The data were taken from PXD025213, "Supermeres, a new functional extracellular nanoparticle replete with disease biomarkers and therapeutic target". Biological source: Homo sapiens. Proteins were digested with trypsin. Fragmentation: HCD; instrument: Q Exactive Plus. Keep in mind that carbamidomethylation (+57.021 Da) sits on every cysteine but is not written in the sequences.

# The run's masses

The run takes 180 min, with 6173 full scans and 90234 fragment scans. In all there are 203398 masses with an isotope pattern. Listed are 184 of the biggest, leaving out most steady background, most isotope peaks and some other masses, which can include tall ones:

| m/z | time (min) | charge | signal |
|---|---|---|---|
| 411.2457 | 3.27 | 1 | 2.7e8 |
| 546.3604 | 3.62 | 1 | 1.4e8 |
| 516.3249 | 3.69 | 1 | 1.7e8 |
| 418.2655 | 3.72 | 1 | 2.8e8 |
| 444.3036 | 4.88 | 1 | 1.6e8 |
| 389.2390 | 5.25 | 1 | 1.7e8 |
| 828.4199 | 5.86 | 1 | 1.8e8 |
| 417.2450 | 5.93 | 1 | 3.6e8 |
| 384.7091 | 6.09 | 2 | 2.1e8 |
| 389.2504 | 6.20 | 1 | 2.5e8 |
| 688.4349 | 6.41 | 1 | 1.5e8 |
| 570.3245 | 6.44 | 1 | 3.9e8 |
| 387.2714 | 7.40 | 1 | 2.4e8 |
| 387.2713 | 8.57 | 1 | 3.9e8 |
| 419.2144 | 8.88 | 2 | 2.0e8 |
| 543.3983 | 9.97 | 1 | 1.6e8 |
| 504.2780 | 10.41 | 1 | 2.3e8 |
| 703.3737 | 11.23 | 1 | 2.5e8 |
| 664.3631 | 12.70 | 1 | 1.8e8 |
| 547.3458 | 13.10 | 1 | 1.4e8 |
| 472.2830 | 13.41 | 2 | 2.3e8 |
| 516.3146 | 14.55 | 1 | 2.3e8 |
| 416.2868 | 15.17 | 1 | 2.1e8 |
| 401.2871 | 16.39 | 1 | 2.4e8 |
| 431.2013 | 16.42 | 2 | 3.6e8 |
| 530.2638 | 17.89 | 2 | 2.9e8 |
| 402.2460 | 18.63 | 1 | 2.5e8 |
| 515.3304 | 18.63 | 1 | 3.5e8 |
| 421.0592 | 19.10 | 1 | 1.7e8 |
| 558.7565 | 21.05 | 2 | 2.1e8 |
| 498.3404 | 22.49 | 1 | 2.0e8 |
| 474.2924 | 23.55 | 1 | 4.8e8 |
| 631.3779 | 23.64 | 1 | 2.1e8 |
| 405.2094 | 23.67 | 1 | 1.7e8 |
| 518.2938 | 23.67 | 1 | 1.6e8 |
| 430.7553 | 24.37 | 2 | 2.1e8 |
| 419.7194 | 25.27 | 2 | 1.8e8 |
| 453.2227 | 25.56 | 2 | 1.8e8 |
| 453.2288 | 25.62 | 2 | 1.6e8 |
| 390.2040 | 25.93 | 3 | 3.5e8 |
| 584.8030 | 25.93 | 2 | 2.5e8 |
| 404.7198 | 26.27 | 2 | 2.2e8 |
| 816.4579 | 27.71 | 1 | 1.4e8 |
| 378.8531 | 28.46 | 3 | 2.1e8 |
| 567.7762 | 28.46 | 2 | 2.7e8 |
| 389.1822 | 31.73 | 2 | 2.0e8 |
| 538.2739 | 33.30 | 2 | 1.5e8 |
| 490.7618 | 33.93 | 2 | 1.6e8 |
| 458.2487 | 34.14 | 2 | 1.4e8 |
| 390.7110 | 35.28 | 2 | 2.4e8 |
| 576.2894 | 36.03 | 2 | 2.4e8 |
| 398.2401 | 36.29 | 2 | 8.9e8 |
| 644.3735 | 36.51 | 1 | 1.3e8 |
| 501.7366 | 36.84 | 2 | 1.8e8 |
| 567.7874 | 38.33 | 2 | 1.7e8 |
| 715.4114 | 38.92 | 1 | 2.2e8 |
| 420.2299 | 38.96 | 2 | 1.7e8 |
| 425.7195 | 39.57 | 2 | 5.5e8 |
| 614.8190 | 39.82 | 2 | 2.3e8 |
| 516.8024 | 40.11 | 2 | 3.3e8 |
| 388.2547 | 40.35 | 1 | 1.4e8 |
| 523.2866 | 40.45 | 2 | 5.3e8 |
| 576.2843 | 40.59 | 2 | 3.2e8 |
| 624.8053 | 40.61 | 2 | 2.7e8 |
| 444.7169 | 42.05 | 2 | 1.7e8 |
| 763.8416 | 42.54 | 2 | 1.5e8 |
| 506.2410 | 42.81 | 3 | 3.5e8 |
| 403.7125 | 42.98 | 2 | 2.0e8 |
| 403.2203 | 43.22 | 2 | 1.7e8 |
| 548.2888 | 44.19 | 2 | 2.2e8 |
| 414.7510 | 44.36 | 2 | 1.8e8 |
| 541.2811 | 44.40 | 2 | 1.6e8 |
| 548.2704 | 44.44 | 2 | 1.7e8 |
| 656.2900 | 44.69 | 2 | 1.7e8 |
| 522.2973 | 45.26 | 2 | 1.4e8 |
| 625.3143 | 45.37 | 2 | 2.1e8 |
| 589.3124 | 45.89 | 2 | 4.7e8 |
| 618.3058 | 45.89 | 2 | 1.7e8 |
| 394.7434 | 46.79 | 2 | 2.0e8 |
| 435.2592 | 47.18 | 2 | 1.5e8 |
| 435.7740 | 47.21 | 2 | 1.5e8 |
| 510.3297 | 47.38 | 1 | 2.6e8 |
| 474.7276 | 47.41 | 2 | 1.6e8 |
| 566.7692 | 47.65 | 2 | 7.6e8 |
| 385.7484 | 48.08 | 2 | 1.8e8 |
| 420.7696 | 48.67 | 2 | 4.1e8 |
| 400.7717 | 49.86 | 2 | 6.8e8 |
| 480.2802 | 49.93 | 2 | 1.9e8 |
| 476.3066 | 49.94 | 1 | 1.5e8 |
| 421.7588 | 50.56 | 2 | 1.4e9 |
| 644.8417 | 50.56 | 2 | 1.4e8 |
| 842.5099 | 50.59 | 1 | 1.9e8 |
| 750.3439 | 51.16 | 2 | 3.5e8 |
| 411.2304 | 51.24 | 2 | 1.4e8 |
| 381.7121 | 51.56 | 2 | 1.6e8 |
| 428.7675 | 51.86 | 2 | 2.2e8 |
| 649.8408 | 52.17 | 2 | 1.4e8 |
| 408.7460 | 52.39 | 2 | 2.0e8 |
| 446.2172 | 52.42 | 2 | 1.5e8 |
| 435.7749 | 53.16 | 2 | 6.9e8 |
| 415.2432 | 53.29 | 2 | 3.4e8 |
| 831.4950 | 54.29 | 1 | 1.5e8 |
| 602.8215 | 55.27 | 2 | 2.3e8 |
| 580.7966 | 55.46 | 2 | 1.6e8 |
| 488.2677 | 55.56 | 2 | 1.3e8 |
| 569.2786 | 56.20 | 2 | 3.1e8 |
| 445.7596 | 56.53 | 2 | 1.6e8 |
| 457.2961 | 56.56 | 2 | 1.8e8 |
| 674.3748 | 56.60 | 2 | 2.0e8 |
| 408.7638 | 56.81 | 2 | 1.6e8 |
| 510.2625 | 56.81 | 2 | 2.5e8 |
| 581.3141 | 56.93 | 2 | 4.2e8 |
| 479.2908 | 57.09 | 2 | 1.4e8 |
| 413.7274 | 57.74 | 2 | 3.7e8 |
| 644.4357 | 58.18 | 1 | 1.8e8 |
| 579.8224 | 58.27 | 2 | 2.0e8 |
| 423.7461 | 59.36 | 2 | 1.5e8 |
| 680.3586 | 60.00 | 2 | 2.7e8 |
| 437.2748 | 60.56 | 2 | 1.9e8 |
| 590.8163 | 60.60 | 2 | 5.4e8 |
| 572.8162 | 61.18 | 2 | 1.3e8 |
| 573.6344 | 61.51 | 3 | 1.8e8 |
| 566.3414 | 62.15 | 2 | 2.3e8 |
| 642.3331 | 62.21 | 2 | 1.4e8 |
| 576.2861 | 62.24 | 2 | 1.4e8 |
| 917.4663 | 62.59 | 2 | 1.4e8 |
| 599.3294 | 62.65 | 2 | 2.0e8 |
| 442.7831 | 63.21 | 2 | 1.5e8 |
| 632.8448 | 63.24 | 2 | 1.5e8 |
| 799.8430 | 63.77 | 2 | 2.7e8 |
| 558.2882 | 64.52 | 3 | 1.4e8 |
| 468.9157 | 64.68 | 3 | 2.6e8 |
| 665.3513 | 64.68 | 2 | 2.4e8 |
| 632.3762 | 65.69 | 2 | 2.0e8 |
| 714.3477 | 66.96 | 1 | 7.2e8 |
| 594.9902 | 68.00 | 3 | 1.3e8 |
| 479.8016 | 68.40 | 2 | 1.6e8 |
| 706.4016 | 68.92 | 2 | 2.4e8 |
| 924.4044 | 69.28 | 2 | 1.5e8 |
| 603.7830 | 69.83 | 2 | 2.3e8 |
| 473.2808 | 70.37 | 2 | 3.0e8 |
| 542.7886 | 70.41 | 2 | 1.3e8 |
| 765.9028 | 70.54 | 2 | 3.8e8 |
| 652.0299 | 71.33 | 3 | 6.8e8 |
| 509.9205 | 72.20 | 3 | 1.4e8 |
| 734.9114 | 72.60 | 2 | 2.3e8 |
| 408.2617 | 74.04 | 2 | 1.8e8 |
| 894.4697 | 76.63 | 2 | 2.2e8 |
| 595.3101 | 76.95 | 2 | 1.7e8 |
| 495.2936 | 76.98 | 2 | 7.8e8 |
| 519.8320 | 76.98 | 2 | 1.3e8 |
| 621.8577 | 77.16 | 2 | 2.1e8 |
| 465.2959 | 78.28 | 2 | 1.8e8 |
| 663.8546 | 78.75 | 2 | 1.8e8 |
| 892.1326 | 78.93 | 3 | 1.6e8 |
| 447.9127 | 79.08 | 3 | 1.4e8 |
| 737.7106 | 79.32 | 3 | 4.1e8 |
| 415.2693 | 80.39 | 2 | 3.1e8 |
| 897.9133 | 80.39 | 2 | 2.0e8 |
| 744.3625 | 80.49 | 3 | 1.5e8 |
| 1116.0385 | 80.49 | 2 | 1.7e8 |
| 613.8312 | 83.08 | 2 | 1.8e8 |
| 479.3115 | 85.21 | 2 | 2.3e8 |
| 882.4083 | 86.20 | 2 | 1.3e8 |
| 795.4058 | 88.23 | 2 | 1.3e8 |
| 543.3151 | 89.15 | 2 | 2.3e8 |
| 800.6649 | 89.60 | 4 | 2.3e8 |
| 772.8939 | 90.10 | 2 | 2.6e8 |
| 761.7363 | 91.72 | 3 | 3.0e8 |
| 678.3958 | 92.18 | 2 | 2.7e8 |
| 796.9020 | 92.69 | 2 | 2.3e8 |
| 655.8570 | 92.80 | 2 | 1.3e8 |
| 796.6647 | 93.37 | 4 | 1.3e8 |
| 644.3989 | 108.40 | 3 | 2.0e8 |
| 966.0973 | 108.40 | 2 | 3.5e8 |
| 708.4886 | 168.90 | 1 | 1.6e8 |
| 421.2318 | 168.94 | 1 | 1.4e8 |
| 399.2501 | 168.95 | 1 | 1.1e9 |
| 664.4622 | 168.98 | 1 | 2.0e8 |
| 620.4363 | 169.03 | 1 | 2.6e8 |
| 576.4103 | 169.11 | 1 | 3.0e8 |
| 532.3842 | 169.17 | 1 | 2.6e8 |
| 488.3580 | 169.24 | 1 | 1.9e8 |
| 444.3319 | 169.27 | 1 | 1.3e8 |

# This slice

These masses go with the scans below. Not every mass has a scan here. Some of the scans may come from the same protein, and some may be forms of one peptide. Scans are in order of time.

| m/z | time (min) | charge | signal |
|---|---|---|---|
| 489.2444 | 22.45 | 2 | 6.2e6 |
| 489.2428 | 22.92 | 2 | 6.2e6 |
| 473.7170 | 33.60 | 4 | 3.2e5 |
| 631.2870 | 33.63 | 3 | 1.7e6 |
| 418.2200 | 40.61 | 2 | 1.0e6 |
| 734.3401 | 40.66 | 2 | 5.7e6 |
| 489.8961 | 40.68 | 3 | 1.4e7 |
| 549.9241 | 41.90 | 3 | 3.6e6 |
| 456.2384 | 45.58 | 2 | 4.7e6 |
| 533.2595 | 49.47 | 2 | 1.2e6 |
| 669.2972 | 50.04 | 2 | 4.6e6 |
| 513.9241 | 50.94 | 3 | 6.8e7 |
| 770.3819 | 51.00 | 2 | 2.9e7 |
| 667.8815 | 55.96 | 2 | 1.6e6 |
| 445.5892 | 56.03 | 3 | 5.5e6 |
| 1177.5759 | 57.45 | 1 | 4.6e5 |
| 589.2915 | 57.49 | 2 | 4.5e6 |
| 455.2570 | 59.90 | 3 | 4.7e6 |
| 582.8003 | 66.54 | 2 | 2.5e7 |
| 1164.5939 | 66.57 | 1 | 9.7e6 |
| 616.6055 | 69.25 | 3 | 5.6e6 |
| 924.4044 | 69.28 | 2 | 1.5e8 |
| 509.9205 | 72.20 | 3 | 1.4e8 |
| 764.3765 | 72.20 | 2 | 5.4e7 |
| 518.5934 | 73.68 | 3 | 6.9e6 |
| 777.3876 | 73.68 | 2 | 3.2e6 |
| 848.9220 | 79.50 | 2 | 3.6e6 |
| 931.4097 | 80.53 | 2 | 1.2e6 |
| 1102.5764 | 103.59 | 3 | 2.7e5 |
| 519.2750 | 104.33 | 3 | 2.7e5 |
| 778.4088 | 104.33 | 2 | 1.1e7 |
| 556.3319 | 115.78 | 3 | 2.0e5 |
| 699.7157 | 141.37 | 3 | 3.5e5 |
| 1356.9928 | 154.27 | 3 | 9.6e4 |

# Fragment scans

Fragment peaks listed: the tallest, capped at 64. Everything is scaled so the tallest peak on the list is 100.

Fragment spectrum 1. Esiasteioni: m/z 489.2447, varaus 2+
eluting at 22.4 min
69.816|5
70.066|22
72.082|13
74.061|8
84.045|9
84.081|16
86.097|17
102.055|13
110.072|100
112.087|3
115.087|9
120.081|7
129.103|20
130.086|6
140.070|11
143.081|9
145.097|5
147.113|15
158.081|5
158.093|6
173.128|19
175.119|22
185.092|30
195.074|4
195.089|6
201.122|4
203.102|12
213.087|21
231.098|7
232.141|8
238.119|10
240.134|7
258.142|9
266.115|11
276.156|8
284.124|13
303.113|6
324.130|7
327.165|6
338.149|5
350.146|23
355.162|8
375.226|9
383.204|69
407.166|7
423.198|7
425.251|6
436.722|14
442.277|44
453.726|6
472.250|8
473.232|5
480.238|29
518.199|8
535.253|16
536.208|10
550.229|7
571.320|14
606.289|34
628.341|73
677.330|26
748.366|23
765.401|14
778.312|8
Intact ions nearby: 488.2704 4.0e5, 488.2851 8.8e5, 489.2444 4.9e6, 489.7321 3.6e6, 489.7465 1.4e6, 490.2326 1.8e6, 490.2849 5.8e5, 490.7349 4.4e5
Ions assigned: 175.119 (y1), 232.141 (y2), 442.277 (y4), 571.320 (y5), 628.341 (y6), 765.401 (y7), 383.204 (y7 2+), 213.087 (b2), 350.146 (b3), 407.166 (b4), 536.208 (b5), 158.093 (y1-NH3), 425.251 (y4-NH3), 195.074 (b2-H2O), 518.199 (b5-H2O), 185.092 (a2), 480.238 (precursor-H2O 2+), 195.089 (int HG), 266.115 (int GEP-H2O), 284.124 (int GEP), 324.130 (int HGE), 70.066 (imm(P)), 84.045 (imm(E-H2O)), 86.097 (imm(L/I)), 102.055 (imm(E)), 110.072 (imm(H)), 112.087 (imm(R-NH3))
Assignment: (+26.02)-ADHGEPIGR
Reliability: 85%

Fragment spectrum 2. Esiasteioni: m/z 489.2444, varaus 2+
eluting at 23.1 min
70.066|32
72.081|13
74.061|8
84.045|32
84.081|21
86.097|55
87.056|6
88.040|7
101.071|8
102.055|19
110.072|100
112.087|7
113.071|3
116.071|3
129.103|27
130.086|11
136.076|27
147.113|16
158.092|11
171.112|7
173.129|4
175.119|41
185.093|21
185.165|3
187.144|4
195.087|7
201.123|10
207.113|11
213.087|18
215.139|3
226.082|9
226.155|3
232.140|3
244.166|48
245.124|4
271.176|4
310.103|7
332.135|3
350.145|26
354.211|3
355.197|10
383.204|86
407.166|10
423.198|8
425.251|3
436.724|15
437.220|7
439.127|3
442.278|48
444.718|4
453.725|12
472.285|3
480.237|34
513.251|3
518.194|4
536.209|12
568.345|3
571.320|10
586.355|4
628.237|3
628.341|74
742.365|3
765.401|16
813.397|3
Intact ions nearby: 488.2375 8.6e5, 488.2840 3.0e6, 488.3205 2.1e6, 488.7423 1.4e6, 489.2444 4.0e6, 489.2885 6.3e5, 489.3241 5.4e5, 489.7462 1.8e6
The same precursor as scan 1. Shared peaks include scan 1's b5, y1, y2, y4, y5, y6, y7 and y7 2+.
Ions assigned: 175.119 (y1), 232.140 (y2), 442.278 (y4), 571.320 (y5), 628.341 (y6), 765.401 (y7), 383.204 (y7 2+), 213.087 (b2), 350.145 (b3), 407.166 (b4), 536.209 (b5), 158.092 (y1-NH3), 425.251 (y4-NH3), 332.135 (b3-H2O), 518.194 (b5-H2O), 185.093 (a2), 480.237 (precursor-H2O 2+), 171.112 (int IG), 195.087 (int HG), 70.066 (imm(P)), 84.045 (imm(E-H2O)), 86.097 (imm(L/I)), 88.040 (imm(D)), 102.055 (imm(E)), 110.072 (imm(H)), 112.087 (imm(R-NH3))
Assignment: (+26.02)-ADHGEPIGR
Reliability: 65%

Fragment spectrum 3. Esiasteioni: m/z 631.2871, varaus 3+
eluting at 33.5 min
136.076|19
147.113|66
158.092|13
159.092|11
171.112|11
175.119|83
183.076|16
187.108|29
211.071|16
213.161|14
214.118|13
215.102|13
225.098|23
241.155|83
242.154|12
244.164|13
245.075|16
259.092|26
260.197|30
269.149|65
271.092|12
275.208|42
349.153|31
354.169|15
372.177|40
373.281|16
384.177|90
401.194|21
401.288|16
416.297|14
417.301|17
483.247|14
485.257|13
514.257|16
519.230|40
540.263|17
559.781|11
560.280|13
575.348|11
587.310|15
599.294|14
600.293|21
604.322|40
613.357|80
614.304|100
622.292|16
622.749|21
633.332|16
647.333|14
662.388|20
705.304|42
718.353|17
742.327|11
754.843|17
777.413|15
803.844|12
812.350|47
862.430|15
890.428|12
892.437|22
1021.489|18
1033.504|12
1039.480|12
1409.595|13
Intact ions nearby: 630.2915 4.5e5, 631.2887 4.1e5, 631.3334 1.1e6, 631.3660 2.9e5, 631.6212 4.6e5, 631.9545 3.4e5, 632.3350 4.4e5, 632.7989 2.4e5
Ions assigned: 147.113 (y1), 275.208 (y2), 575.348 (y5), 662.388 (y6), 777.413 (y7), 892.437 (y8), 1021.489 (y9), 1409.595 (y13), 705.304 (y13 2+), 754.843 (y14 2+), 812.350 (y15 2+), 269.149 (b2), 384.177 (b3), 483.247 (b4), 540.263 (b5), 742.327 (b7), 187.108 (y3-NH3 2+), 803.844 (y15-NH3 2+), 241.155 (a2)
Assignment: (+26.02)-IEDVGSDEEDDSGKDKK
Reliability: 85%

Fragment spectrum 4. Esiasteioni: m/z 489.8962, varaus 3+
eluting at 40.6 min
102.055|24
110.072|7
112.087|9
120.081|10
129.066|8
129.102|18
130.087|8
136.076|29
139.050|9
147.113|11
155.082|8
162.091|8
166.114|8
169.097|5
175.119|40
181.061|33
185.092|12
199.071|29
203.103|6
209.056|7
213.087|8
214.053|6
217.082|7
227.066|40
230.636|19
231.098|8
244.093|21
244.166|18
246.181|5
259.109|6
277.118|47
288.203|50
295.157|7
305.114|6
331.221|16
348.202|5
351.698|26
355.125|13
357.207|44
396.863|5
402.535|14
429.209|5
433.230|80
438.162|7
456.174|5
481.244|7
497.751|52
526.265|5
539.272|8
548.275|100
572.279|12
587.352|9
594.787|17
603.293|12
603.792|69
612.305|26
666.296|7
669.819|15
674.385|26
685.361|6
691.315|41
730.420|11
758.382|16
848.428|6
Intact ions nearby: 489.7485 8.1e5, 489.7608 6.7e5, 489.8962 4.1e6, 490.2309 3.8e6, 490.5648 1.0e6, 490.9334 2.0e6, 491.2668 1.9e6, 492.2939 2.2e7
Ions assigned: 175.119 (y1), 331.221 (y2), 166.114 (y2 2+), 230.636 (y3 2+), 295.157 (y4 2+), 351.698 (y5 2+), 433.230 (y6 2+), 497.751 (y7 2+), 548.275 (y8 2+), 612.305 (y9 2+), 669.819 (y10 2+), 572.279 (y4-NH3), 685.361 (y5-NH3), 848.428 (y6-NH3), 539.272 (y8-H2O 2+), 603.792 (y9-NH3 2+), 227.066 (b2-H2O), 355.125 (b3-H2O), 456.174 (b4-H2O), 102.055 (a1), 217.082 (a2), 203.103 (int TE-CO), 213.087 (int TE-H2O), 231.098 (int TE), 244.093 (int DQ), 112.087 (imm(R-NH3)), 136.076 (imm(Y))
Assignment: EDQTEYLEERR
Reliability: 99%

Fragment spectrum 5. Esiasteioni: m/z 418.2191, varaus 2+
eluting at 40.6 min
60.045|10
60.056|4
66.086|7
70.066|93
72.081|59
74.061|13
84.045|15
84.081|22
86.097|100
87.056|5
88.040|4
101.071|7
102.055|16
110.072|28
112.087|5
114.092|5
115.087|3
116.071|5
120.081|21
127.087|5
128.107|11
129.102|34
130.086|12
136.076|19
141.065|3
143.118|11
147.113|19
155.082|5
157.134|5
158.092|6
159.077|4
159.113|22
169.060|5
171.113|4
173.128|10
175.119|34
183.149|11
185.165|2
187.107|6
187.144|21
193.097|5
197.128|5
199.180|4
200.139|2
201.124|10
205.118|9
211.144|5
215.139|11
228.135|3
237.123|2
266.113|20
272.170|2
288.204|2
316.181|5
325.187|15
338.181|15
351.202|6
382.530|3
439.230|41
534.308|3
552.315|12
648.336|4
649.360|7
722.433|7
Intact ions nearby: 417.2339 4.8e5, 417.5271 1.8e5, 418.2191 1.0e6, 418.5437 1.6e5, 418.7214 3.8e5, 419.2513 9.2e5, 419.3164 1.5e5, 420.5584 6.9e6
Ions assigned: 175.119 (y1), 338.181 (y2), 439.230 (y3), 552.315 (y4), 649.360 (y5), 325.187 (y5 2+), 158.092 (y1-NH3), 534.308 (y4-H2O), 316.181 (y5-H2O 2+), 169.060 (b2-H2O), 266.113 (b3-H2O), 102.055 (a1), 159.077 (a2), 127.087 (int GP-CO), 155.082 (int GP), 183.149 (int PL-CO), 187.144 (int LT-CO), 197.128 (int LT-H2O), 211.144 (int PL), 215.139 (int LT), 70.066 (imm(P)), 74.061 (imm(T)), 84.045 (imm(E-H2O)), 86.097 (imm(L/I)), 112.087 (imm(R-NH3)), 136.076 (imm(Y))
Assignment: EGPLTYR
Reliability: 98%

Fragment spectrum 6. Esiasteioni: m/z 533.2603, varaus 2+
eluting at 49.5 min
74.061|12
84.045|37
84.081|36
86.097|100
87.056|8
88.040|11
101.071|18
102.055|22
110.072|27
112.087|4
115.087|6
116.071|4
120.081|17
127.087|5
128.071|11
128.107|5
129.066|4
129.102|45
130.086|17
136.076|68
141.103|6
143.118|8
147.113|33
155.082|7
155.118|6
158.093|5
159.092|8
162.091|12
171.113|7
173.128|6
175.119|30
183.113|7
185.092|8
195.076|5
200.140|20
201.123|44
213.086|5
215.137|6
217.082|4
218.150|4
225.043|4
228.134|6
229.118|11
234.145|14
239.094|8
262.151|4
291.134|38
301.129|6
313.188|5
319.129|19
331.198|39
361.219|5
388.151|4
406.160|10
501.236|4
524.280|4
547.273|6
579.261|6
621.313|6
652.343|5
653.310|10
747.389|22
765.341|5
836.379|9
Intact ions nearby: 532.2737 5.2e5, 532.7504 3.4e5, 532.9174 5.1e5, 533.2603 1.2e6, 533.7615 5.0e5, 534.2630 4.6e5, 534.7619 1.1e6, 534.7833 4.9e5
Ions assigned: 147.113 (y1), 234.145 (y2), 331.198 (y3), 547.273 (y5), 747.389 (y7), 319.129 (b2), 406.160 (b3), 129.102 (y1-H2O), 130.086 (y1-NH3), 313.188 (y3-H2O), 388.151 (b3-H2O), 501.236 (b4-H2O), 162.091 (a1), 291.134 (a2), 173.128 (int SL-CO), 183.113 (int SL-H2O), 185.092 (int PS), 201.123 (int SL), 213.086 (int DP), 215.137 (int LT), 217.082 (int ES), 74.061 (imm(T)), 84.045 (imm(E-H2O)), 84.081 (imm(K-NH3)), 86.097 (imm(L/I)), 88.040 (imm(D)), 102.055 (imm(E)), 136.076 (imm(Y))
Assignment: (+26.02)-YESLTDPSK
Reliability: 90%

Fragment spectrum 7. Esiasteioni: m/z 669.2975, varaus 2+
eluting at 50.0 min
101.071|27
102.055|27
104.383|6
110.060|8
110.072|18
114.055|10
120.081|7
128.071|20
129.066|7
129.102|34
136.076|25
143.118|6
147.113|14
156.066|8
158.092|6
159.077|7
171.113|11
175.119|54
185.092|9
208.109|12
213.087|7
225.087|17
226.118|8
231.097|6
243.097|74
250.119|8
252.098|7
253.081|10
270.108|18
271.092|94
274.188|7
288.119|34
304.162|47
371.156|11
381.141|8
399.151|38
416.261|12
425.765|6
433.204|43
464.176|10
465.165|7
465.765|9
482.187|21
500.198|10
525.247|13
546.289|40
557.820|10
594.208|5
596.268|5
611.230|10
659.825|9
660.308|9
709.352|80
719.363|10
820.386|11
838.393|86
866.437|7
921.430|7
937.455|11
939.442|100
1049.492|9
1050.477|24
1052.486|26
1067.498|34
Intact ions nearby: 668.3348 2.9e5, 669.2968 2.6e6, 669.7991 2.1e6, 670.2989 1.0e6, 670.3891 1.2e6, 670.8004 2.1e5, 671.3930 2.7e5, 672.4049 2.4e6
Ions assigned: 175.119 (y1), 304.162 (y2), 433.204 (y3), 546.289 (y4), 709.352 (y5), 838.393 (y6), 939.442 (y7), 1067.498 (y8), 156.066 (b1), 271.092 (b2), 399.151 (b3), 500.198 (b4), 158.092 (y1-NH3), 820.386 (y6-H2O), 921.430 (y7-H2O), 1049.492 (y8-H2O), 1050.477 (y8-NH3), 525.247 (y8-H2O 2+), 253.081 (b2-H2O), 381.141 (b3-H2O), 482.187 (b4-H2O), 611.230 (b5-H2O), 128.071 (a1), 243.097 (a2), 371.156 (a3), 213.087 (int TE-H2O), 231.097 (int TE), 101.071 (imm(Q)), 102.055 (imm(E)), 136.076 (imm(Y))
Assignment: (+26.02)-EDQTEYLEER
Reliability: 90%

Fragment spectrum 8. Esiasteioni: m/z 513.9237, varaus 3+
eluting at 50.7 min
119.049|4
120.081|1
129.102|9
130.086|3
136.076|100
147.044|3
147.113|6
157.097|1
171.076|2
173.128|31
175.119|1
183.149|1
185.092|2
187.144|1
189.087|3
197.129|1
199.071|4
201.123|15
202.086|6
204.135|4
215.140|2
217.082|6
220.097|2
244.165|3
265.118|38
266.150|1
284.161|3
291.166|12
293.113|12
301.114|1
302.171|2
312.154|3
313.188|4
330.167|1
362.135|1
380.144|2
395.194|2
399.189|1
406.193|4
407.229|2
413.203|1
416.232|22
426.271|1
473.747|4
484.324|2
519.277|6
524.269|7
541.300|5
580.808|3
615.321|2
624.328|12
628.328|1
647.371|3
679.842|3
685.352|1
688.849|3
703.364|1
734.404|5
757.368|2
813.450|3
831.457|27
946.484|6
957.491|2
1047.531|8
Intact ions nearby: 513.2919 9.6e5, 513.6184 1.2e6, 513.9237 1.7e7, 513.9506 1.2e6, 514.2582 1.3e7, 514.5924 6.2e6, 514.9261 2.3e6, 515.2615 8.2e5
Ions assigned: 147.113 (y1), 204.135 (y2), 291.166 (y3), 406.193 (y4), 519.277 (y5), 647.371 (y6), 734.404 (y7), 831.457 (y8), 416.232 (y8 2+), 946.484 (y9), 473.747 (y9 2+), 1047.531 (y10), 524.269 (y10 2+), 580.808 (y11 2+), 624.328 (y12 2+), 688.849 (y13 2+), 293.113 (b2), 380.144 (b3), 129.102 (y1-H2O), 130.086 (y1-NH3), 813.450 (y8-H2O), 407.229 (y8-H2O 2+), 615.321 (y12-H2O 2+), 679.842 (y13-H2O 2+), 362.135 (b3-H2O), 265.118 (a2), 157.097 (int PS-CO), 173.128 (int SL-CO), 185.092 (int PS), 187.144 (int LT-CO), 189.087 (int ES-CO), 197.129 (int LT-H2O), 199.071 (int ES-H2O), 201.123 (int SL), 215.140 (int LT), 217.082 (int ES), 284.161 (int SLT-H2O), 302.171 (int SLT), 312.154 (int ESL-H2O), 313.188 (int PSK), 330.167 (int ESL), 426.271 (int PSKL), 541.300 (int PSKLD), 628.328 (int PSKLDS), 136.076 (imm(Y))
Assignment: YESLTDPSKLDSGK
Reliability: 99%

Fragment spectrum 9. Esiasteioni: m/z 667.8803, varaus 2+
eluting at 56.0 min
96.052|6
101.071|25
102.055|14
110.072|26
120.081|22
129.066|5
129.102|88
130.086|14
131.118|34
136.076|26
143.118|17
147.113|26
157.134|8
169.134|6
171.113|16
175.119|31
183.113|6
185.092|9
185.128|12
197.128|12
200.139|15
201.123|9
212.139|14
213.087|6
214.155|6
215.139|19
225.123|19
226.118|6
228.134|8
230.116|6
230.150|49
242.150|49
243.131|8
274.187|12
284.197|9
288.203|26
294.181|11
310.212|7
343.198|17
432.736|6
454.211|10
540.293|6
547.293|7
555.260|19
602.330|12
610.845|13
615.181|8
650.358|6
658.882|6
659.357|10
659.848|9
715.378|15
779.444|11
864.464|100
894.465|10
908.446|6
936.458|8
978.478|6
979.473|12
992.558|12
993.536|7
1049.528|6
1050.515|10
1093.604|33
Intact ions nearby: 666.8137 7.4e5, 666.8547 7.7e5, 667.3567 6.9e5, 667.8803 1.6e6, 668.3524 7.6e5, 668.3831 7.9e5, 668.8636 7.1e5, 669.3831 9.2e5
Ions assigned: 147.113 (y1), 294.181 (y2), 454.211 (y3), 555.260 (y4), 864.464 (y7), 432.736 (y7 2+), 992.558 (y8), 1093.604 (y9), 242.150 (b2), 343.198 (b3), 129.102 (y1-H2O), 130.086 (y1-NH3), 602.330 (y10-H2O 2+), 225.123 (b2-NH3), 214.155 (a2), 310.212 (int PVI), 101.071 (imm(Q)), 120.081 (imm(F))
Assignment: LQTKPVITCFK
Reliability: 99%

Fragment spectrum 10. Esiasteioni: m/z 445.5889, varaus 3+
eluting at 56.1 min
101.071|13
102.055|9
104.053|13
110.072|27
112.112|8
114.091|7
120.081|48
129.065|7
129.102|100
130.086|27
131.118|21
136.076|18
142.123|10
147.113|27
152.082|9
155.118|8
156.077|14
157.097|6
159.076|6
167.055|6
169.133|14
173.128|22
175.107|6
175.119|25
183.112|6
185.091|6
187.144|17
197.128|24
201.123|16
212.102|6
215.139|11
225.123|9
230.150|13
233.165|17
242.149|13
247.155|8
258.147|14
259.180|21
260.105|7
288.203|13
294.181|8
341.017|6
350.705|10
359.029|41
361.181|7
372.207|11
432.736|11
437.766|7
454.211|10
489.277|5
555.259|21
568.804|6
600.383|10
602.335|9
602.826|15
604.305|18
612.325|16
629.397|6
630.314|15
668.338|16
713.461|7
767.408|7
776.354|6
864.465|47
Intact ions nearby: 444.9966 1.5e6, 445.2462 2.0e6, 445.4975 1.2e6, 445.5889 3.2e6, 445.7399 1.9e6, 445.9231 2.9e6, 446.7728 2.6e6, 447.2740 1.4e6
The same neutral mass as scan 9, in a different charge state and at about the same time. The peaks in common include scan 9's b2, y1, y2, y3, y4, y7 and y7 2+.
Ions assigned: 147.113 (y1), 294.181 (y2), 454.211 (y3), 555.259 (y4), 668.338 (y5), 767.408 (y6), 864.465 (y7), 432.736 (y7 2+), 242.149 (b2), 129.102 (y1-H2O), 130.086 (y1-NH3), 602.335 (y10-H2O 2+), 602.826 (y10-NH3 2+), 225.123 (b2-NH3), 101.071 (imm(Q)), 120.081 (imm(F))
Assignment: LQTKPVITCFK
Reliability: 99%

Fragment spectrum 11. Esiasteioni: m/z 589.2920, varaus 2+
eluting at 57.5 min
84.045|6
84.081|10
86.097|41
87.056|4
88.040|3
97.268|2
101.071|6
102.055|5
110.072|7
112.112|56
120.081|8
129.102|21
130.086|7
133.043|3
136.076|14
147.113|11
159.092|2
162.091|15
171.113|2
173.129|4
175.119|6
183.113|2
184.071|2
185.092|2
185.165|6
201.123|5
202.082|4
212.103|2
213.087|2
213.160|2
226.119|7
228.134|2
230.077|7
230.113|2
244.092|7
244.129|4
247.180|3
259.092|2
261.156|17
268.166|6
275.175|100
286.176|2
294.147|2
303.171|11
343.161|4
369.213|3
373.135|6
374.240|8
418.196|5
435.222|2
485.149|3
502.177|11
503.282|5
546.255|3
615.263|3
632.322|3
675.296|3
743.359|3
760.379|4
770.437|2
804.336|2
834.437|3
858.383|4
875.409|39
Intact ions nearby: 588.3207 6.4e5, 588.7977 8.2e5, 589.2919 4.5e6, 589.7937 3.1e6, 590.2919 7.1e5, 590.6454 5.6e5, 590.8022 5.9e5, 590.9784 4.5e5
Ions assigned: 147.113 (y1), 261.156 (y2), 374.240 (y3), 503.282 (y4), 632.322 (y5), 760.379 (y6), 875.409 (y7), 303.171 (b2), 418.196 (b3), 546.255 (b4), 675.296 (b5), 804.336 (b6), 129.102 (y1-H2O), 130.086 (y1-NH3), 244.129 (y2-NH3), 743.359 (y6-NH3), 858.383 (y7-NH3), 162.091 (a1), 275.175 (a2), 228.134 (int LN), 244.092 (int DQ), 259.092 (int EE), 373.135 (int DQE), 502.177 (int DQEE), 84.045 (imm(E-H2O)), 84.081 (imm(K-NH3)), 86.097 (imm(L/I)), 87.056 (imm(N)), 88.040 (imm(D)), 101.071 (imm(Q)), 102.055 (imm(E)), 136.076 (imm(Y))
Assignment: (+26.02)-YIDQEELNK
Reliability: 85%

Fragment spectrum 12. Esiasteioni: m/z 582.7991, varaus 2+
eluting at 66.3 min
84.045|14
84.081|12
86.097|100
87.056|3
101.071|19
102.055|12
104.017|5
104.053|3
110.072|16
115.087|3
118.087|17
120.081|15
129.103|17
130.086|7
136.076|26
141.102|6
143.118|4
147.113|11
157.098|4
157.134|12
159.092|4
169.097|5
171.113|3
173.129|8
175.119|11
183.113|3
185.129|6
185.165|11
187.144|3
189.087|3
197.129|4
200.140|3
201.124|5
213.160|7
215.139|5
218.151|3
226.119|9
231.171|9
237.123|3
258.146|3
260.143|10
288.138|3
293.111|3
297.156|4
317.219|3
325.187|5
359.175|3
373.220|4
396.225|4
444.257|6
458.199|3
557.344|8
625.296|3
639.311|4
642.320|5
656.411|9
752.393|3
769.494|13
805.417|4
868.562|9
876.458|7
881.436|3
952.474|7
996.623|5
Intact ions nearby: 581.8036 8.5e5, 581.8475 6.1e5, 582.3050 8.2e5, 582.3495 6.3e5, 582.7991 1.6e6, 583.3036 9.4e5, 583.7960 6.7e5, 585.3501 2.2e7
Ions assigned: 118.087 (y1), 231.171 (y2), 185.129 (b2), 642.320 (b6), 213.160 (y2-H2O), 625.296 (b6-NH3), 157.134 (a2), 458.199 (int TNNQ), 84.045 (imm(E-H2O)), 86.097 (imm(L/I)), 87.056 (imm(N)), 101.071 (imm(Q)), 102.055 (imm(E)), 136.076 (imm(Y))
Assignment: AITNNQYEIV
Reliability: 90%

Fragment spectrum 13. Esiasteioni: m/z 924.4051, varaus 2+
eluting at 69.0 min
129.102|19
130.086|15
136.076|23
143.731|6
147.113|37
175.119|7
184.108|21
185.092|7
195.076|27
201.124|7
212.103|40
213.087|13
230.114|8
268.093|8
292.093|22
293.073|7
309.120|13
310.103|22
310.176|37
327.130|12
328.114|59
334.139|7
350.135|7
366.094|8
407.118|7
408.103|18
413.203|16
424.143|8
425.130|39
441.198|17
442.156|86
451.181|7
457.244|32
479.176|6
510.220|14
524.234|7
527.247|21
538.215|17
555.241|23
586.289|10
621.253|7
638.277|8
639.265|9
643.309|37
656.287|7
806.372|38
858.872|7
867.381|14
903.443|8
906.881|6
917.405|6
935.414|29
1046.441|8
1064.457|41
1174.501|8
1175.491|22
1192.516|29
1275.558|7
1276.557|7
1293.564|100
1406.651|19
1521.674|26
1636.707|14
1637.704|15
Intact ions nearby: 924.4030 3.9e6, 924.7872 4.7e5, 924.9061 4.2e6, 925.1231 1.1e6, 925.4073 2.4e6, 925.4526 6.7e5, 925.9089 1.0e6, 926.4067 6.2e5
Ions assigned: 147.113 (y1), 310.176 (y2), 457.244 (y3), 586.289 (y4), 643.309 (y5), 806.372 (y6), 935.414 (y7), 1064.457 (y8), 1192.516 (y9), 1293.564 (y10), 1406.651 (y11), 1521.674 (y12), 1636.707 (y13), 867.381 (y14 2+), 212.103 (b2), 327.130 (b3), 442.156 (b4), 555.241 (b5), 656.287 (b6), 129.102 (y1-H2O), 130.086 (y1-NH3), 917.405 (y7-H2O), 1046.441 (y8-H2O), 1174.501 (y9-H2O), 1175.491 (y9-NH3), 1275.558 (y10-H2O), 858.872 (y14-NH3 2+), 195.076 (b2-NH3), 309.120 (b3-H2O), 310.103 (b3-NH3), 424.143 (b4-H2O), 425.130 (b4-NH3), 538.215 (b5-NH3), 638.277 (b6-H2O), 639.265 (b6-NH3), 184.108 (a2), 527.247 (a5), 185.092 (int PD-CO), 213.087 (int PD), 230.114 (int TQ), 328.114 (int PDD), 334.139 (int GEF), 350.135 (int EYG), 441.198 (int PDDI), 479.176 (int EEYG), 136.076 (imm(Y)), 1276.557 (y10-H2O isotope), 1637.704 (y13 isotope)
Assignment: NPDDITQEEYGEFYK
Reliability: 99%

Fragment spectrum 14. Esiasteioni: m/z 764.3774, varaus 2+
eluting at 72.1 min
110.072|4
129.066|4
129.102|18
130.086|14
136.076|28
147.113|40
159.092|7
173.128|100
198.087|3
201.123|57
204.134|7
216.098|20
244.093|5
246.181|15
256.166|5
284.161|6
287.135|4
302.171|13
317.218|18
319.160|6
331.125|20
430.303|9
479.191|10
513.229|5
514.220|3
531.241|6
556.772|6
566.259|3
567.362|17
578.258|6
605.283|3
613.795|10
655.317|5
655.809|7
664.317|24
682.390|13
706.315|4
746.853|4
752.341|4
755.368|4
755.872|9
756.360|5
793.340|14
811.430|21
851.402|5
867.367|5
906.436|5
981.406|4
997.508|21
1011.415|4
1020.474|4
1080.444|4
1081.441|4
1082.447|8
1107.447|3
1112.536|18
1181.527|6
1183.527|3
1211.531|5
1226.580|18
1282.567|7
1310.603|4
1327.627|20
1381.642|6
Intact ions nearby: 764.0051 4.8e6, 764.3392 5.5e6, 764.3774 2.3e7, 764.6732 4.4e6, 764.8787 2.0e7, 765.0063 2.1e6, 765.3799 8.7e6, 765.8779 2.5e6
Ions assigned: 147.113 (y1), 246.181 (y2), 317.218 (y3), 430.303 (y4), 567.362 (y5), 682.390 (y6), 811.430 (y7), 997.508 (y8), 1112.536 (y9), 556.772 (y9 2+), 1226.580 (y10), 613.795 (y10 2+), 1327.627 (y11), 664.317 (y11 2+), 201.123 (b2), 302.171 (b3), 531.241 (b5), 1211.531 (b10), 1282.567 (b11), 1381.642 (b12), 129.102 (y1-H2O), 130.086 (y1-NH3), 605.283 (y10-NH3 2+), 1310.603 (y11-NH3), 655.317 (y11-H2O 2+), 655.809 (y11-NH3 2+), 284.161 (b3-H2O), 513.229 (b5-H2O), 1080.444 (b9-H2O), 173.128 (a2), 755.368 (precursor-H2O 2+), 331.125 (int TND), 110.072 (imm(H)), 159.092 (imm(W)), 1081.441 (b9-H2O isotope)
Assignment: SLTNDWEDHLAVK
Reliability: 99%
Probably co-isolated: TGGAYGEDLGADYNLSQVCDGK (3+, m/z 764.00): 204.134 (y2), 216.098 (b3), 287.135 (b4), 319.160 (y3), 479.191 (y4), 578.258 (y5), 706.315 (y6), 906.436 (y8), 1020.474 (y9)

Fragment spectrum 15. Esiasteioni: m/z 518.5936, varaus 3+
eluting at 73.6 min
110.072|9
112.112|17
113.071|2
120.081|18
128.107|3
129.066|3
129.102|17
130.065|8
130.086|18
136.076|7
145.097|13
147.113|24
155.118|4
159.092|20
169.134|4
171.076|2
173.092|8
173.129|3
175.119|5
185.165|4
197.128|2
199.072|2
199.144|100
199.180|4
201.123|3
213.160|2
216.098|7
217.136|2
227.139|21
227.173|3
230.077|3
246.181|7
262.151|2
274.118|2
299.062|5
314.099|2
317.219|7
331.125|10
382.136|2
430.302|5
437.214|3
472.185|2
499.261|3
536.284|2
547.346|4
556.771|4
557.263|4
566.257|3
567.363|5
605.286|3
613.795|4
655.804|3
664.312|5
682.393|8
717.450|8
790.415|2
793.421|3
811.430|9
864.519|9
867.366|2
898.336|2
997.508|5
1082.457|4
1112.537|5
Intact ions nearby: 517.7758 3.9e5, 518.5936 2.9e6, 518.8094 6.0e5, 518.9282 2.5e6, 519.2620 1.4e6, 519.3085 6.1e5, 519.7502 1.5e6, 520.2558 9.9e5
Relative to scan 14, this peptide measures about 26.02 Da heavier. The peaks in common include that scan's y5, y6, y7, y8, y9, y9 2+, y10 2+ and y11 2+. Shifted by that mass: scan 14's b2 to 227.139, b5 to 557.263.
Ions assigned: 147.113 (y1), 246.181 (y2), 317.219 (y3), 430.302 (y4), 567.363 (y5), 682.393 (y6), 811.430 (y7), 997.508 (y8), 499.261 (y8 2+), 1112.537 (y9), 556.771 (y9 2+), 613.795 (y10 2+), 664.312 (y11 2+), 227.139 (b2), 557.263 (b5), 129.102 (y1-H2O), 130.086 (y1-NH3), 793.421 (y7-H2O), 605.286 (y10-NH3 2+), 655.804 (y11-NH3 2+), 199.144 (a2), 216.098 (int TN), 230.077 (int ND), 331.125 (int TND), 382.136 (int EDH), 437.214 (int DHLA), 110.072 (imm(H)), 159.092 (imm(W))
Assignment: (+26.02)-SLTNDWEDHLAVK
Reliability: 85%

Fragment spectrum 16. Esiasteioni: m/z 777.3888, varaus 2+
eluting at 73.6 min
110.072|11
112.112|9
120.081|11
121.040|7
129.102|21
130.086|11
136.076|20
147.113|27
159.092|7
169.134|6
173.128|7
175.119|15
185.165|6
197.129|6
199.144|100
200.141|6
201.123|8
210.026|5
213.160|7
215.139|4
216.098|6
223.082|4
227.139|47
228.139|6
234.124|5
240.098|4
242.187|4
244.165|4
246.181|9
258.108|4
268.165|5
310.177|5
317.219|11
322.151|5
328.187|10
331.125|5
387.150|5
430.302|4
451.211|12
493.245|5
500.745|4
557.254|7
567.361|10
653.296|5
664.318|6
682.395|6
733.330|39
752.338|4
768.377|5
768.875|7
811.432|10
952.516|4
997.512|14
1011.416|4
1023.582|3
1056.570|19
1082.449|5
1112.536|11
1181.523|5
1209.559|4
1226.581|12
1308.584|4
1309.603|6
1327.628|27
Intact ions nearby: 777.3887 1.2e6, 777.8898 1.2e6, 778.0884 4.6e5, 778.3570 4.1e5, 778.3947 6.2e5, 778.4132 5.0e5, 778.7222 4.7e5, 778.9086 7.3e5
Same neutral mass as scan 15, in a different charge state and at about the same time. Recurring here: that scan's y3, y4, y5, y6, y7, y8, y9 and y11 2+.
Ions assigned: 147.113 (y1), 246.181 (y2), 317.219 (y3), 430.302 (y4), 567.361 (y5), 682.395 (y6), 811.432 (y7), 997.512 (y8), 1112.536 (y9), 1226.581 (y10), 1327.628 (y11), 664.318 (y11 2+), 227.139 (b2), 328.187 (b3), 557.254 (b5), 1308.584 (b11), 129.102 (y1-H2O), 130.086 (y1-NH3), 1209.559 (y10-NH3), 310.177 (b3-H2O), 199.144 (a2), 768.377 (precursor-H2O 2+), 768.875 (precursor-NH3 2+), 197.129 (int LT-H2O), 215.139 (int LT), 216.098 (int TN), 331.125 (int TND), 110.072 (imm(H)), 159.092 (imm(W))
Assignment: (+26.02)-SLTNDWEDHLAVK
Reliability: 60%

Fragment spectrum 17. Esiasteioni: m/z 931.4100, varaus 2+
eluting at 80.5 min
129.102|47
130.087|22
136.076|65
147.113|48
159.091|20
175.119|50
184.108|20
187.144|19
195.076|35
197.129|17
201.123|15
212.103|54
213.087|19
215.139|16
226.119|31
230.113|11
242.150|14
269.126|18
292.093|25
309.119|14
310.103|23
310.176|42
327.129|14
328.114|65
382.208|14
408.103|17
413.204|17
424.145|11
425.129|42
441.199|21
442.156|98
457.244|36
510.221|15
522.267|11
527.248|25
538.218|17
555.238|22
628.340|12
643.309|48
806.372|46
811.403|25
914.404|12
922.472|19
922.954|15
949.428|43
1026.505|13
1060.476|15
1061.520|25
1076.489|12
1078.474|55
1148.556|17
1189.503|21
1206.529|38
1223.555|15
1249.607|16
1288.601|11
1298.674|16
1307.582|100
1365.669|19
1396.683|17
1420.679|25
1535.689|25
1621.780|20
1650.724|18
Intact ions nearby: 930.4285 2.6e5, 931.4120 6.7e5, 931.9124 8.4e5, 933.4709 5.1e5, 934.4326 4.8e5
Compared with scan 13, this peptide measures about 14.01 Da heavier. Shared peaks include scan 13's b3, b4, b5, y1, y2, y3, y5 and y6. Moved by the same mass: that scan's y7 to 949.428, y8 to 1078.474, y9 to 1206.529, y10 to 1307.582, y11 to 1420.679.
Ions assigned: 147.113 (y1), 310.176 (y2), 457.244 (y3), 643.309 (y5), 806.372 (y6), 949.428 (y7), 1078.474 (y8), 1206.529 (y9), 1307.582 (y10), 1420.679 (y11), 1535.689 (y12), 1650.724 (y13), 212.103 (b2), 327.129 (b3), 442.156 (b4), 555.238 (b5), 129.102 (y1-H2O), 130.087 (y1-NH3), 1189.503 (y9-NH3), 195.076 (b2-NH3), 309.119 (b3-H2O), 310.103 (b3-NH3), 424.145 (b4-H2O), 425.129 (b4-NH3), 538.218 (b5-NH3), 184.108 (a2), 527.248 (a5), 187.144 (int IT-CO), 197.129 (int IT-H2O), 213.087 (int PD), 215.139 (int IT), 230.113 (int TQ), 328.114 (int PDD), 441.199 (int PDDI), 136.076 (imm(Y))
Assignment: NPDDITQEE(+14.02)YGEFYK
Reliability: 85%

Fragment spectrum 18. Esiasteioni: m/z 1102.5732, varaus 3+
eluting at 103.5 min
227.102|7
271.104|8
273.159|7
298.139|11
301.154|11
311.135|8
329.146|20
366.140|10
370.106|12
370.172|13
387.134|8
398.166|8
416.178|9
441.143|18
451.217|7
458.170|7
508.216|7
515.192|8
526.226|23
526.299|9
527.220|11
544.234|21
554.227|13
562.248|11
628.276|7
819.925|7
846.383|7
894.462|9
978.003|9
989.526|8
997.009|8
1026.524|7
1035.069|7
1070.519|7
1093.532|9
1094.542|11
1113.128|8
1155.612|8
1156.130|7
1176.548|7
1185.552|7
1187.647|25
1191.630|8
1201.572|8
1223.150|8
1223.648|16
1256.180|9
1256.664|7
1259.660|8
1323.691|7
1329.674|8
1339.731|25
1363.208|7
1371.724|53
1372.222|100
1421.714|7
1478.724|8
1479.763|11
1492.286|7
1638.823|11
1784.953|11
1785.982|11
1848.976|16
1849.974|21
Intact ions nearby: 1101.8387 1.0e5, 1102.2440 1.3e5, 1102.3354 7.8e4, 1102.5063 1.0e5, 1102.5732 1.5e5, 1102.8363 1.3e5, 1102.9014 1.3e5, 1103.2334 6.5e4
Ions assigned: 1638.823 (y13), 819.925 (y13 2+), 1848.976 (y15), 1187.647 (y20 2+), 1223.150 (y21 2+), 1371.724 (y24 2+), 562.248 (b6), 1339.731 (y24-CH4SO 2+), 1363.208 (y24-NH3 2+), 329.146 (b4-H2O), 416.178 (b5-H2O), 544.234 (b6-H2O), 298.139 (int PEA), 301.154 (int TQA), 526.299 (int PTQAK), 1223.648 (y21 2+ isotope), 1372.222 (y24 2+ isotope), 1849.974 (y15 isotope)
Assignment: SGTTSQPEAAPTQAKPLPM(+15.99)EQFQVIQSFLR at M+2
Reliability: 55%

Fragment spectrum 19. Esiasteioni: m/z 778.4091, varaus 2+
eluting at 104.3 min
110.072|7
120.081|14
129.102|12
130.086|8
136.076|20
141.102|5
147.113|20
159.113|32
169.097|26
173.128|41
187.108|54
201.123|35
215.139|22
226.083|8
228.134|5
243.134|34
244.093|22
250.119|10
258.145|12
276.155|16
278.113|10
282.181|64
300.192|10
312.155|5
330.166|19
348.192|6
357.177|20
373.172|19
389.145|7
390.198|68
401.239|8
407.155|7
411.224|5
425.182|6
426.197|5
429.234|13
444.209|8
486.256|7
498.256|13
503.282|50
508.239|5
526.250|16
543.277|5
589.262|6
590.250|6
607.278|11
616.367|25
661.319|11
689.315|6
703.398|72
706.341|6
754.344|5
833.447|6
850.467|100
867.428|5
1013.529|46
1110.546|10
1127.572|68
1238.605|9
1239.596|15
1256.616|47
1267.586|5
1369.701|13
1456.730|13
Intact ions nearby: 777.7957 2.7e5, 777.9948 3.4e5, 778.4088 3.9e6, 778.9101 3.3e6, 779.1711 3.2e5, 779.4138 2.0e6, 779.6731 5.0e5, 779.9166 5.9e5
Ions assigned: 147.113 (y1), 276.155 (y2), 390.198 (y3), 503.282 (y4), 616.367 (y5), 703.398 (y6), 850.467 (y7), 1013.529 (y8), 1127.572 (y9), 1256.616 (y10), 1369.701 (y11), 1456.730 (y12), 187.108 (b2), 300.192 (b3), 429.234 (b4), 543.277 (b5), 706.341 (b6), 129.102 (y1-H2O), 130.086 (y1-NH3), 258.145 (y2-H2O), 373.172 (y3-NH3), 486.256 (y4-NH3), 833.447 (y7-NH3), 1110.546 (y9-NH3), 1238.605 (y10-H2O), 1239.596 (y10-NH3), 169.097 (b2-H2O), 282.181 (b3-H2O), 411.224 (b4-H2O), 526.250 (b5-NH3), 689.315 (b6-NH3), 159.113 (a2), 401.239 (a4), 173.128 (int SL-CO), 201.123 (int SL), 215.139 (int LE-CO), 226.083 (int EN-H2O), 228.134 (int LN), 243.134 (int LE), 244.093 (int EN), 250.119 (int NY-CO), 278.113 (int NY), 312.155 (int SLE-H2O), 330.166 (int SLE), 348.192 (int FSL), 357.177 (int LEN), 389.145 (int ENY-H2O), 407.155 (int ENY), 425.182 (int NYF), 444.209 (int SLEN), 120.081 (imm(F)), 136.076 (imm(Y))
Assignment: VSLENYFSLLNEK
Reliability: 99%

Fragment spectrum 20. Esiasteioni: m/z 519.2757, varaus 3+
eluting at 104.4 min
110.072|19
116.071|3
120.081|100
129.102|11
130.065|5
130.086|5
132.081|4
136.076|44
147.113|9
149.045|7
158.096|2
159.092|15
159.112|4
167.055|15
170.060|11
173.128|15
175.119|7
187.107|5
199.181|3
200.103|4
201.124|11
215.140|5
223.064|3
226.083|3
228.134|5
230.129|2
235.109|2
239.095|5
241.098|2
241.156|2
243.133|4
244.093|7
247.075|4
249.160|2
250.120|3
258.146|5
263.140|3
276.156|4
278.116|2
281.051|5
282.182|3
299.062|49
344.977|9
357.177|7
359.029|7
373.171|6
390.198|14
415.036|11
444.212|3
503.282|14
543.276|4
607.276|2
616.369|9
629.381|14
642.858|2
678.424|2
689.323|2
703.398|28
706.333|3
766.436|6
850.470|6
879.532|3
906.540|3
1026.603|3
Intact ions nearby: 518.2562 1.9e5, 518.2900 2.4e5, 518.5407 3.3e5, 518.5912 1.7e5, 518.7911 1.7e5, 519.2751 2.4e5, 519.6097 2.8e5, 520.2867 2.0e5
The same neutral mass as scan 19, at another charge and at about the same time. The peaks in common include scan 19's b6, y1, y2, y3, y4, y5, y6 and y7.
Ions assigned: 147.113 (y1), 276.156 (y2), 390.198 (y3), 503.282 (y4), 616.369 (y5), 703.398 (y6), 850.470 (y7), 187.107 (b2), 543.276 (b5), 706.333 (b6), 129.102 (y1-H2O), 130.086 (y1-NH3), 258.146 (y2-H2O), 373.171 (y3-NH3), 282.182 (b3-H2O), 159.112 (a2), 173.128 (int SL-CO), 201.124 (int SL), 215.140 (int LE-CO), 226.083 (int EN-H2O), 228.134 (int LN), 235.109 (int FS), 243.133 (int LE), 244.093 (int EN), 250.120 (int NY-CO), 278.116 (int NY), 357.177 (int LEN), 444.212 (int SLEN), 120.081 (imm(F)), 136.076 (imm(Y))
Assignment: VSLENYFSLLNEK
Reliability: 99%

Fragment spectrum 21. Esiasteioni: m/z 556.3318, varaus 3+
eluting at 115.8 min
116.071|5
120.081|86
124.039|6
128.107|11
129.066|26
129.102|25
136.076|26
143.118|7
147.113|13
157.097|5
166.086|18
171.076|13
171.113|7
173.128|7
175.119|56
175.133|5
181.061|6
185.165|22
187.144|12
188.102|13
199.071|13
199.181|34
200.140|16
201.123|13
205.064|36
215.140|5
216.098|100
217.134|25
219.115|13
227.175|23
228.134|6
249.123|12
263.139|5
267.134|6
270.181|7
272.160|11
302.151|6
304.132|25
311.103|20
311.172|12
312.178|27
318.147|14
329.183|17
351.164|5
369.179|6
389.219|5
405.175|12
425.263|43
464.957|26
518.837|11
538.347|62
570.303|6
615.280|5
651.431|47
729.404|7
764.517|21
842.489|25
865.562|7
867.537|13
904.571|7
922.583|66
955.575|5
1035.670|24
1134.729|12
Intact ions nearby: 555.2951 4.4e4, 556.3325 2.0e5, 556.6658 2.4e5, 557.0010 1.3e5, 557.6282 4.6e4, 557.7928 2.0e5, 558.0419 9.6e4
Ions assigned: 175.119 (y1), 312.178 (y2), 425.263 (y3), 538.347 (y4), 651.431 (y5), 764.517 (y6), 865.562 (y7), 922.583 (y8), 1035.670 (y9), 1134.729 (y10), 216.098 (b2), 329.183 (b3), 904.571 (y8-H2O), 199.071 (b2-NH3), 311.172 (b3-H2O), 369.179 (b4-NH3), 615.280 (b6-NH3), 188.102 (a2), 143.118 (int LG-CO), 171.113 (int LG), 187.144 (int TL-CO), 199.181 (int LI-CO), 200.140 (int NL-CO), 205.064 (int GM(+15.99)), 215.140 (int TL), 227.175 (int LI), 228.134 (int NL), 270.181 (int VLG), 272.160 (int LGT), 304.132 (int GM(+15.99)V), 318.147 (int LGM(+15.99))
Assignment: TNLGM(+15.99)VLGTLILLHR
Reliability: 99%

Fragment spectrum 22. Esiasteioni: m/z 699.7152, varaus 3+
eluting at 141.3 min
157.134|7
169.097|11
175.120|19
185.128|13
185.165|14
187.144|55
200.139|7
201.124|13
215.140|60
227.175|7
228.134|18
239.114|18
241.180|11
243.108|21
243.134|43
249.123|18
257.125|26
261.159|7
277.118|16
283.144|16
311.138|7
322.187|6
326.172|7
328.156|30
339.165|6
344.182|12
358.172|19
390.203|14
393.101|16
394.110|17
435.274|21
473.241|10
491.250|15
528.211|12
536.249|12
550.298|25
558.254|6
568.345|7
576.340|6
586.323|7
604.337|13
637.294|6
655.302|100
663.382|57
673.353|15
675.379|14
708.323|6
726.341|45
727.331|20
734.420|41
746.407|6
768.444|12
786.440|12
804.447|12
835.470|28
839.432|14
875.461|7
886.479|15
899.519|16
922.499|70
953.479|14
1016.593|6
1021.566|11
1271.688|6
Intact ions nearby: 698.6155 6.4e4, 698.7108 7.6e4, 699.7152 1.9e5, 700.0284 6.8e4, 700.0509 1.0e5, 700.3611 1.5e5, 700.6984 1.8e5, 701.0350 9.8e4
Ions assigned: 257.125 (y2), 358.172 (y3), 558.254 (y5), 655.302 (y6), 328.156 (y6 2+), 726.341 (y7), 839.432 (y8), 953.479 (y9), 243.134 (b2), 344.182 (b3), 491.250 (b4), 604.337 (b5), 804.447 (b7), 1016.593 (b9), 239.114 (y2-H2O), 637.294 (y6-H2O), 708.323 (y7-H2O), 326.172 (b3-H2O), 473.241 (b4-H2O), 586.323 (b5-H2O), 673.353 (b6-H2O), 786.440 (b7-H2O), 899.519 (b8-H2O), 215.140 (a2), 576.340 (a5), 157.134 (int LA-CO), 169.097 (int AP), 185.128 (int LA), 200.139 (int VQ-CO), 201.124 (int LS), 227.175 (int LL), 228.134 (int VQ), 243.108 (int QN), 249.123 (int TF), 261.159 (int FL), 536.249 (int PAETH)
Assignment: LETFLSLLVQNLAPAETHT
Reliability: 99%

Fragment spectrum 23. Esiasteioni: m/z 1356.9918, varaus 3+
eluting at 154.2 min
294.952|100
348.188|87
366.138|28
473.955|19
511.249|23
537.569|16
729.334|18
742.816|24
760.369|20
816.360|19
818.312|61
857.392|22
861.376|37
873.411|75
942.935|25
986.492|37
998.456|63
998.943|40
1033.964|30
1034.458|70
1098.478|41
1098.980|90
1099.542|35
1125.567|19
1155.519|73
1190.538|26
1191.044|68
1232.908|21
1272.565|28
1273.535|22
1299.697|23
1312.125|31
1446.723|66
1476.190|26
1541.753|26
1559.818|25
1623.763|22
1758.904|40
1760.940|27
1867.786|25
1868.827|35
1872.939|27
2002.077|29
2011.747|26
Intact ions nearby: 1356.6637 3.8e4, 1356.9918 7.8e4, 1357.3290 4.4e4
Ions assigned: 348.188 (y3), 511.249 (y4), 873.411 (y7), 986.492 (y8), 1299.697 (y11), 1446.723 (y12), 1559.818 (y13), 1758.904 (y15), 729.334 (b6), 1272.565 (b11), 1867.786 (b16), 998.456 (b17 2+), 1033.964 (b18 2+), 1098.478 (b19 2+), 1190.538 (b21 2+), 742.816 (b13-H2O 2+), 816.360 (b14-H2O 2+), 1476.190 (b26-NH3 2+), 1034.458 (b18 2+ isotope), 1098.980 (b19 2+ isotope), 1191.044 (b21 2+ isotope)
Assignment: PEEVHHGEEEVETFAFQAEIAQLM(+15.99)SLIINTFYSNK at M+2
Reliability: 70%
Close rivals: PEEVHHGEEEVETFAFQ(+0.98)AEIAQLM(+15.99)SLIINTFYSNK at M+1 15%

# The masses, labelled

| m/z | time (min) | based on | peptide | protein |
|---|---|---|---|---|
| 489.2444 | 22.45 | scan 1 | (+26.02)-ADHGEPIGR | HSP90AB1 (or a close relative) |
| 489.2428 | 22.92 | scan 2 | (+26.02)-ADHGEPIGR (uncertain) | HSP90AB1 (or a close relative), if the peptide is right |
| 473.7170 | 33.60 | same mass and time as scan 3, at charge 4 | (+26.02)-IEDVGSDEEDDSGKDKK | HSP90AB1 (or a close relative) |
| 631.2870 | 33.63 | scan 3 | (+26.02)-IEDVGSDEEDDSGKDKK | HSP90AB1 (or a close relative) |
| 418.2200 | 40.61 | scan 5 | EGPLTYR | PALD1 |
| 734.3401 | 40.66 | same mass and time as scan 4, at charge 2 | EDQTEYLEERR | HSP90AB1 (or a close relative) |
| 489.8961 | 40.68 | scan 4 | EDQTEYLEERR | HSP90AB1 (or a close relative) |
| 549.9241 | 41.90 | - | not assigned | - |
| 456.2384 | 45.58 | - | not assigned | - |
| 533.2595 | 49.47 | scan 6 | (+26.02)-YESLTDPSK | HSP90AB1 (or a close relative) |
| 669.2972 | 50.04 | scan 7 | (+26.02)-EDQTEYLEER | HSP90AB1 (or a close relative) |
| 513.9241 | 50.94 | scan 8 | YESLTDPSKLDSGK | HSP90AB1 (or a close relative) |
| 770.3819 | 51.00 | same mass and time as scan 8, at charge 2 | YESLTDPSKLDSGK | HSP90AB1 (or a close relative) |
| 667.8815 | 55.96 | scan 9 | LQTKPVITCFK | TSPAN6 |
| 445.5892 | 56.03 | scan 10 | LQTKPVITCFK | TSPAN6 |
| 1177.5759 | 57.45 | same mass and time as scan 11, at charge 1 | (+26.02)-YIDQEELNK | HSP90AB1 (or a close relative) |
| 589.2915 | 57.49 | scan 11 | (+26.02)-YIDQEELNK | HSP90AB1 (or a close relative) |
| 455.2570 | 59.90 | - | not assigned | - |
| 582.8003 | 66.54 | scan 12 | AITNNQYEIV | TSPAN6 |
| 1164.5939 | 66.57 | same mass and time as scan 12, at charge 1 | AITNNQYEIV | TSPAN6 |
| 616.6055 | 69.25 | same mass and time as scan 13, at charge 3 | NPDDITQEEYGEFYK | HSP90AB1 |
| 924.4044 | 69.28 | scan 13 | NPDDITQEEYGEFYK | HSP90AB1 |
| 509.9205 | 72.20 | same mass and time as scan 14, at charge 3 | SLTNDWEDHLAVK | HSP90AB1 (or a close relative) |
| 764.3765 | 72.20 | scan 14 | SLTNDWEDHLAVK | HSP90AB1 (or a close relative) |
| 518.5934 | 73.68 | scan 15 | (+26.02)-SLTNDWEDHLAVK | HSP90AB1 (or a close relative) |
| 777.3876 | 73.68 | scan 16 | (+26.02)-SLTNDWEDHLAVK (uncertain) | HSP90AB1 (or a close relative), if the peptide is right |
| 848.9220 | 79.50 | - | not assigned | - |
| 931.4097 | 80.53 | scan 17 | NPDDITQEE(+14.02)YGEFYK | HSP90AB1 |
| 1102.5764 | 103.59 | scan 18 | SGTTSQPEAAPTQAKPLPM(+15.99)EQFQVIQSFLR at M+2 (uncertain) | PALD1, if the peptide is right |
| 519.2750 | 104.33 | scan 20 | VSLENYFSLLNEK | TSPAN6 |
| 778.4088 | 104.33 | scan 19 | VSLENYFSLLNEK | TSPAN6 |
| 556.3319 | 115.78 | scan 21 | TNLGM(+15.99)VLGTLILLHR | PALD1 |
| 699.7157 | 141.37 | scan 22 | LETFLSLLVQNLAPAETHT | INPP1 |
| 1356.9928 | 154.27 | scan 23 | PEEVHHGEEEVETFAFQAEIAQLM(+15.99)SLIINTFYSNK at M+2 (uncertain) | HSP90AB1 |

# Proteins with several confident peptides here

- Scans 1, 3, 4, 6, 7, 8, 11, 13, 14, 15, 17 and 23: 10 peptides of Heat shock protein HSP 90-beta (HSP90AB1, P08238). These scans cover residues 2-36, 56-69, 169-177, 187-197, 250-266, 276-284 and 292-319 of its 724 residues. 8 of the peptides could also come from a close relative. Scans 2 and 16 may belong here too.
- Scans 5 and 21: 2 peptides of Paladin (PALD1, Q9ULE6). These scans cover residues 319-333 and 593-599 of its 856 residues. Scan 18 may belong here too.
- Scans 9, 10, 12, 19 and 20: 3 peptides of Tetraspanin-6 (TSPAN6, O43657). These scans cover residues 8-18, 44-56 and 236-245 of its 245 residues.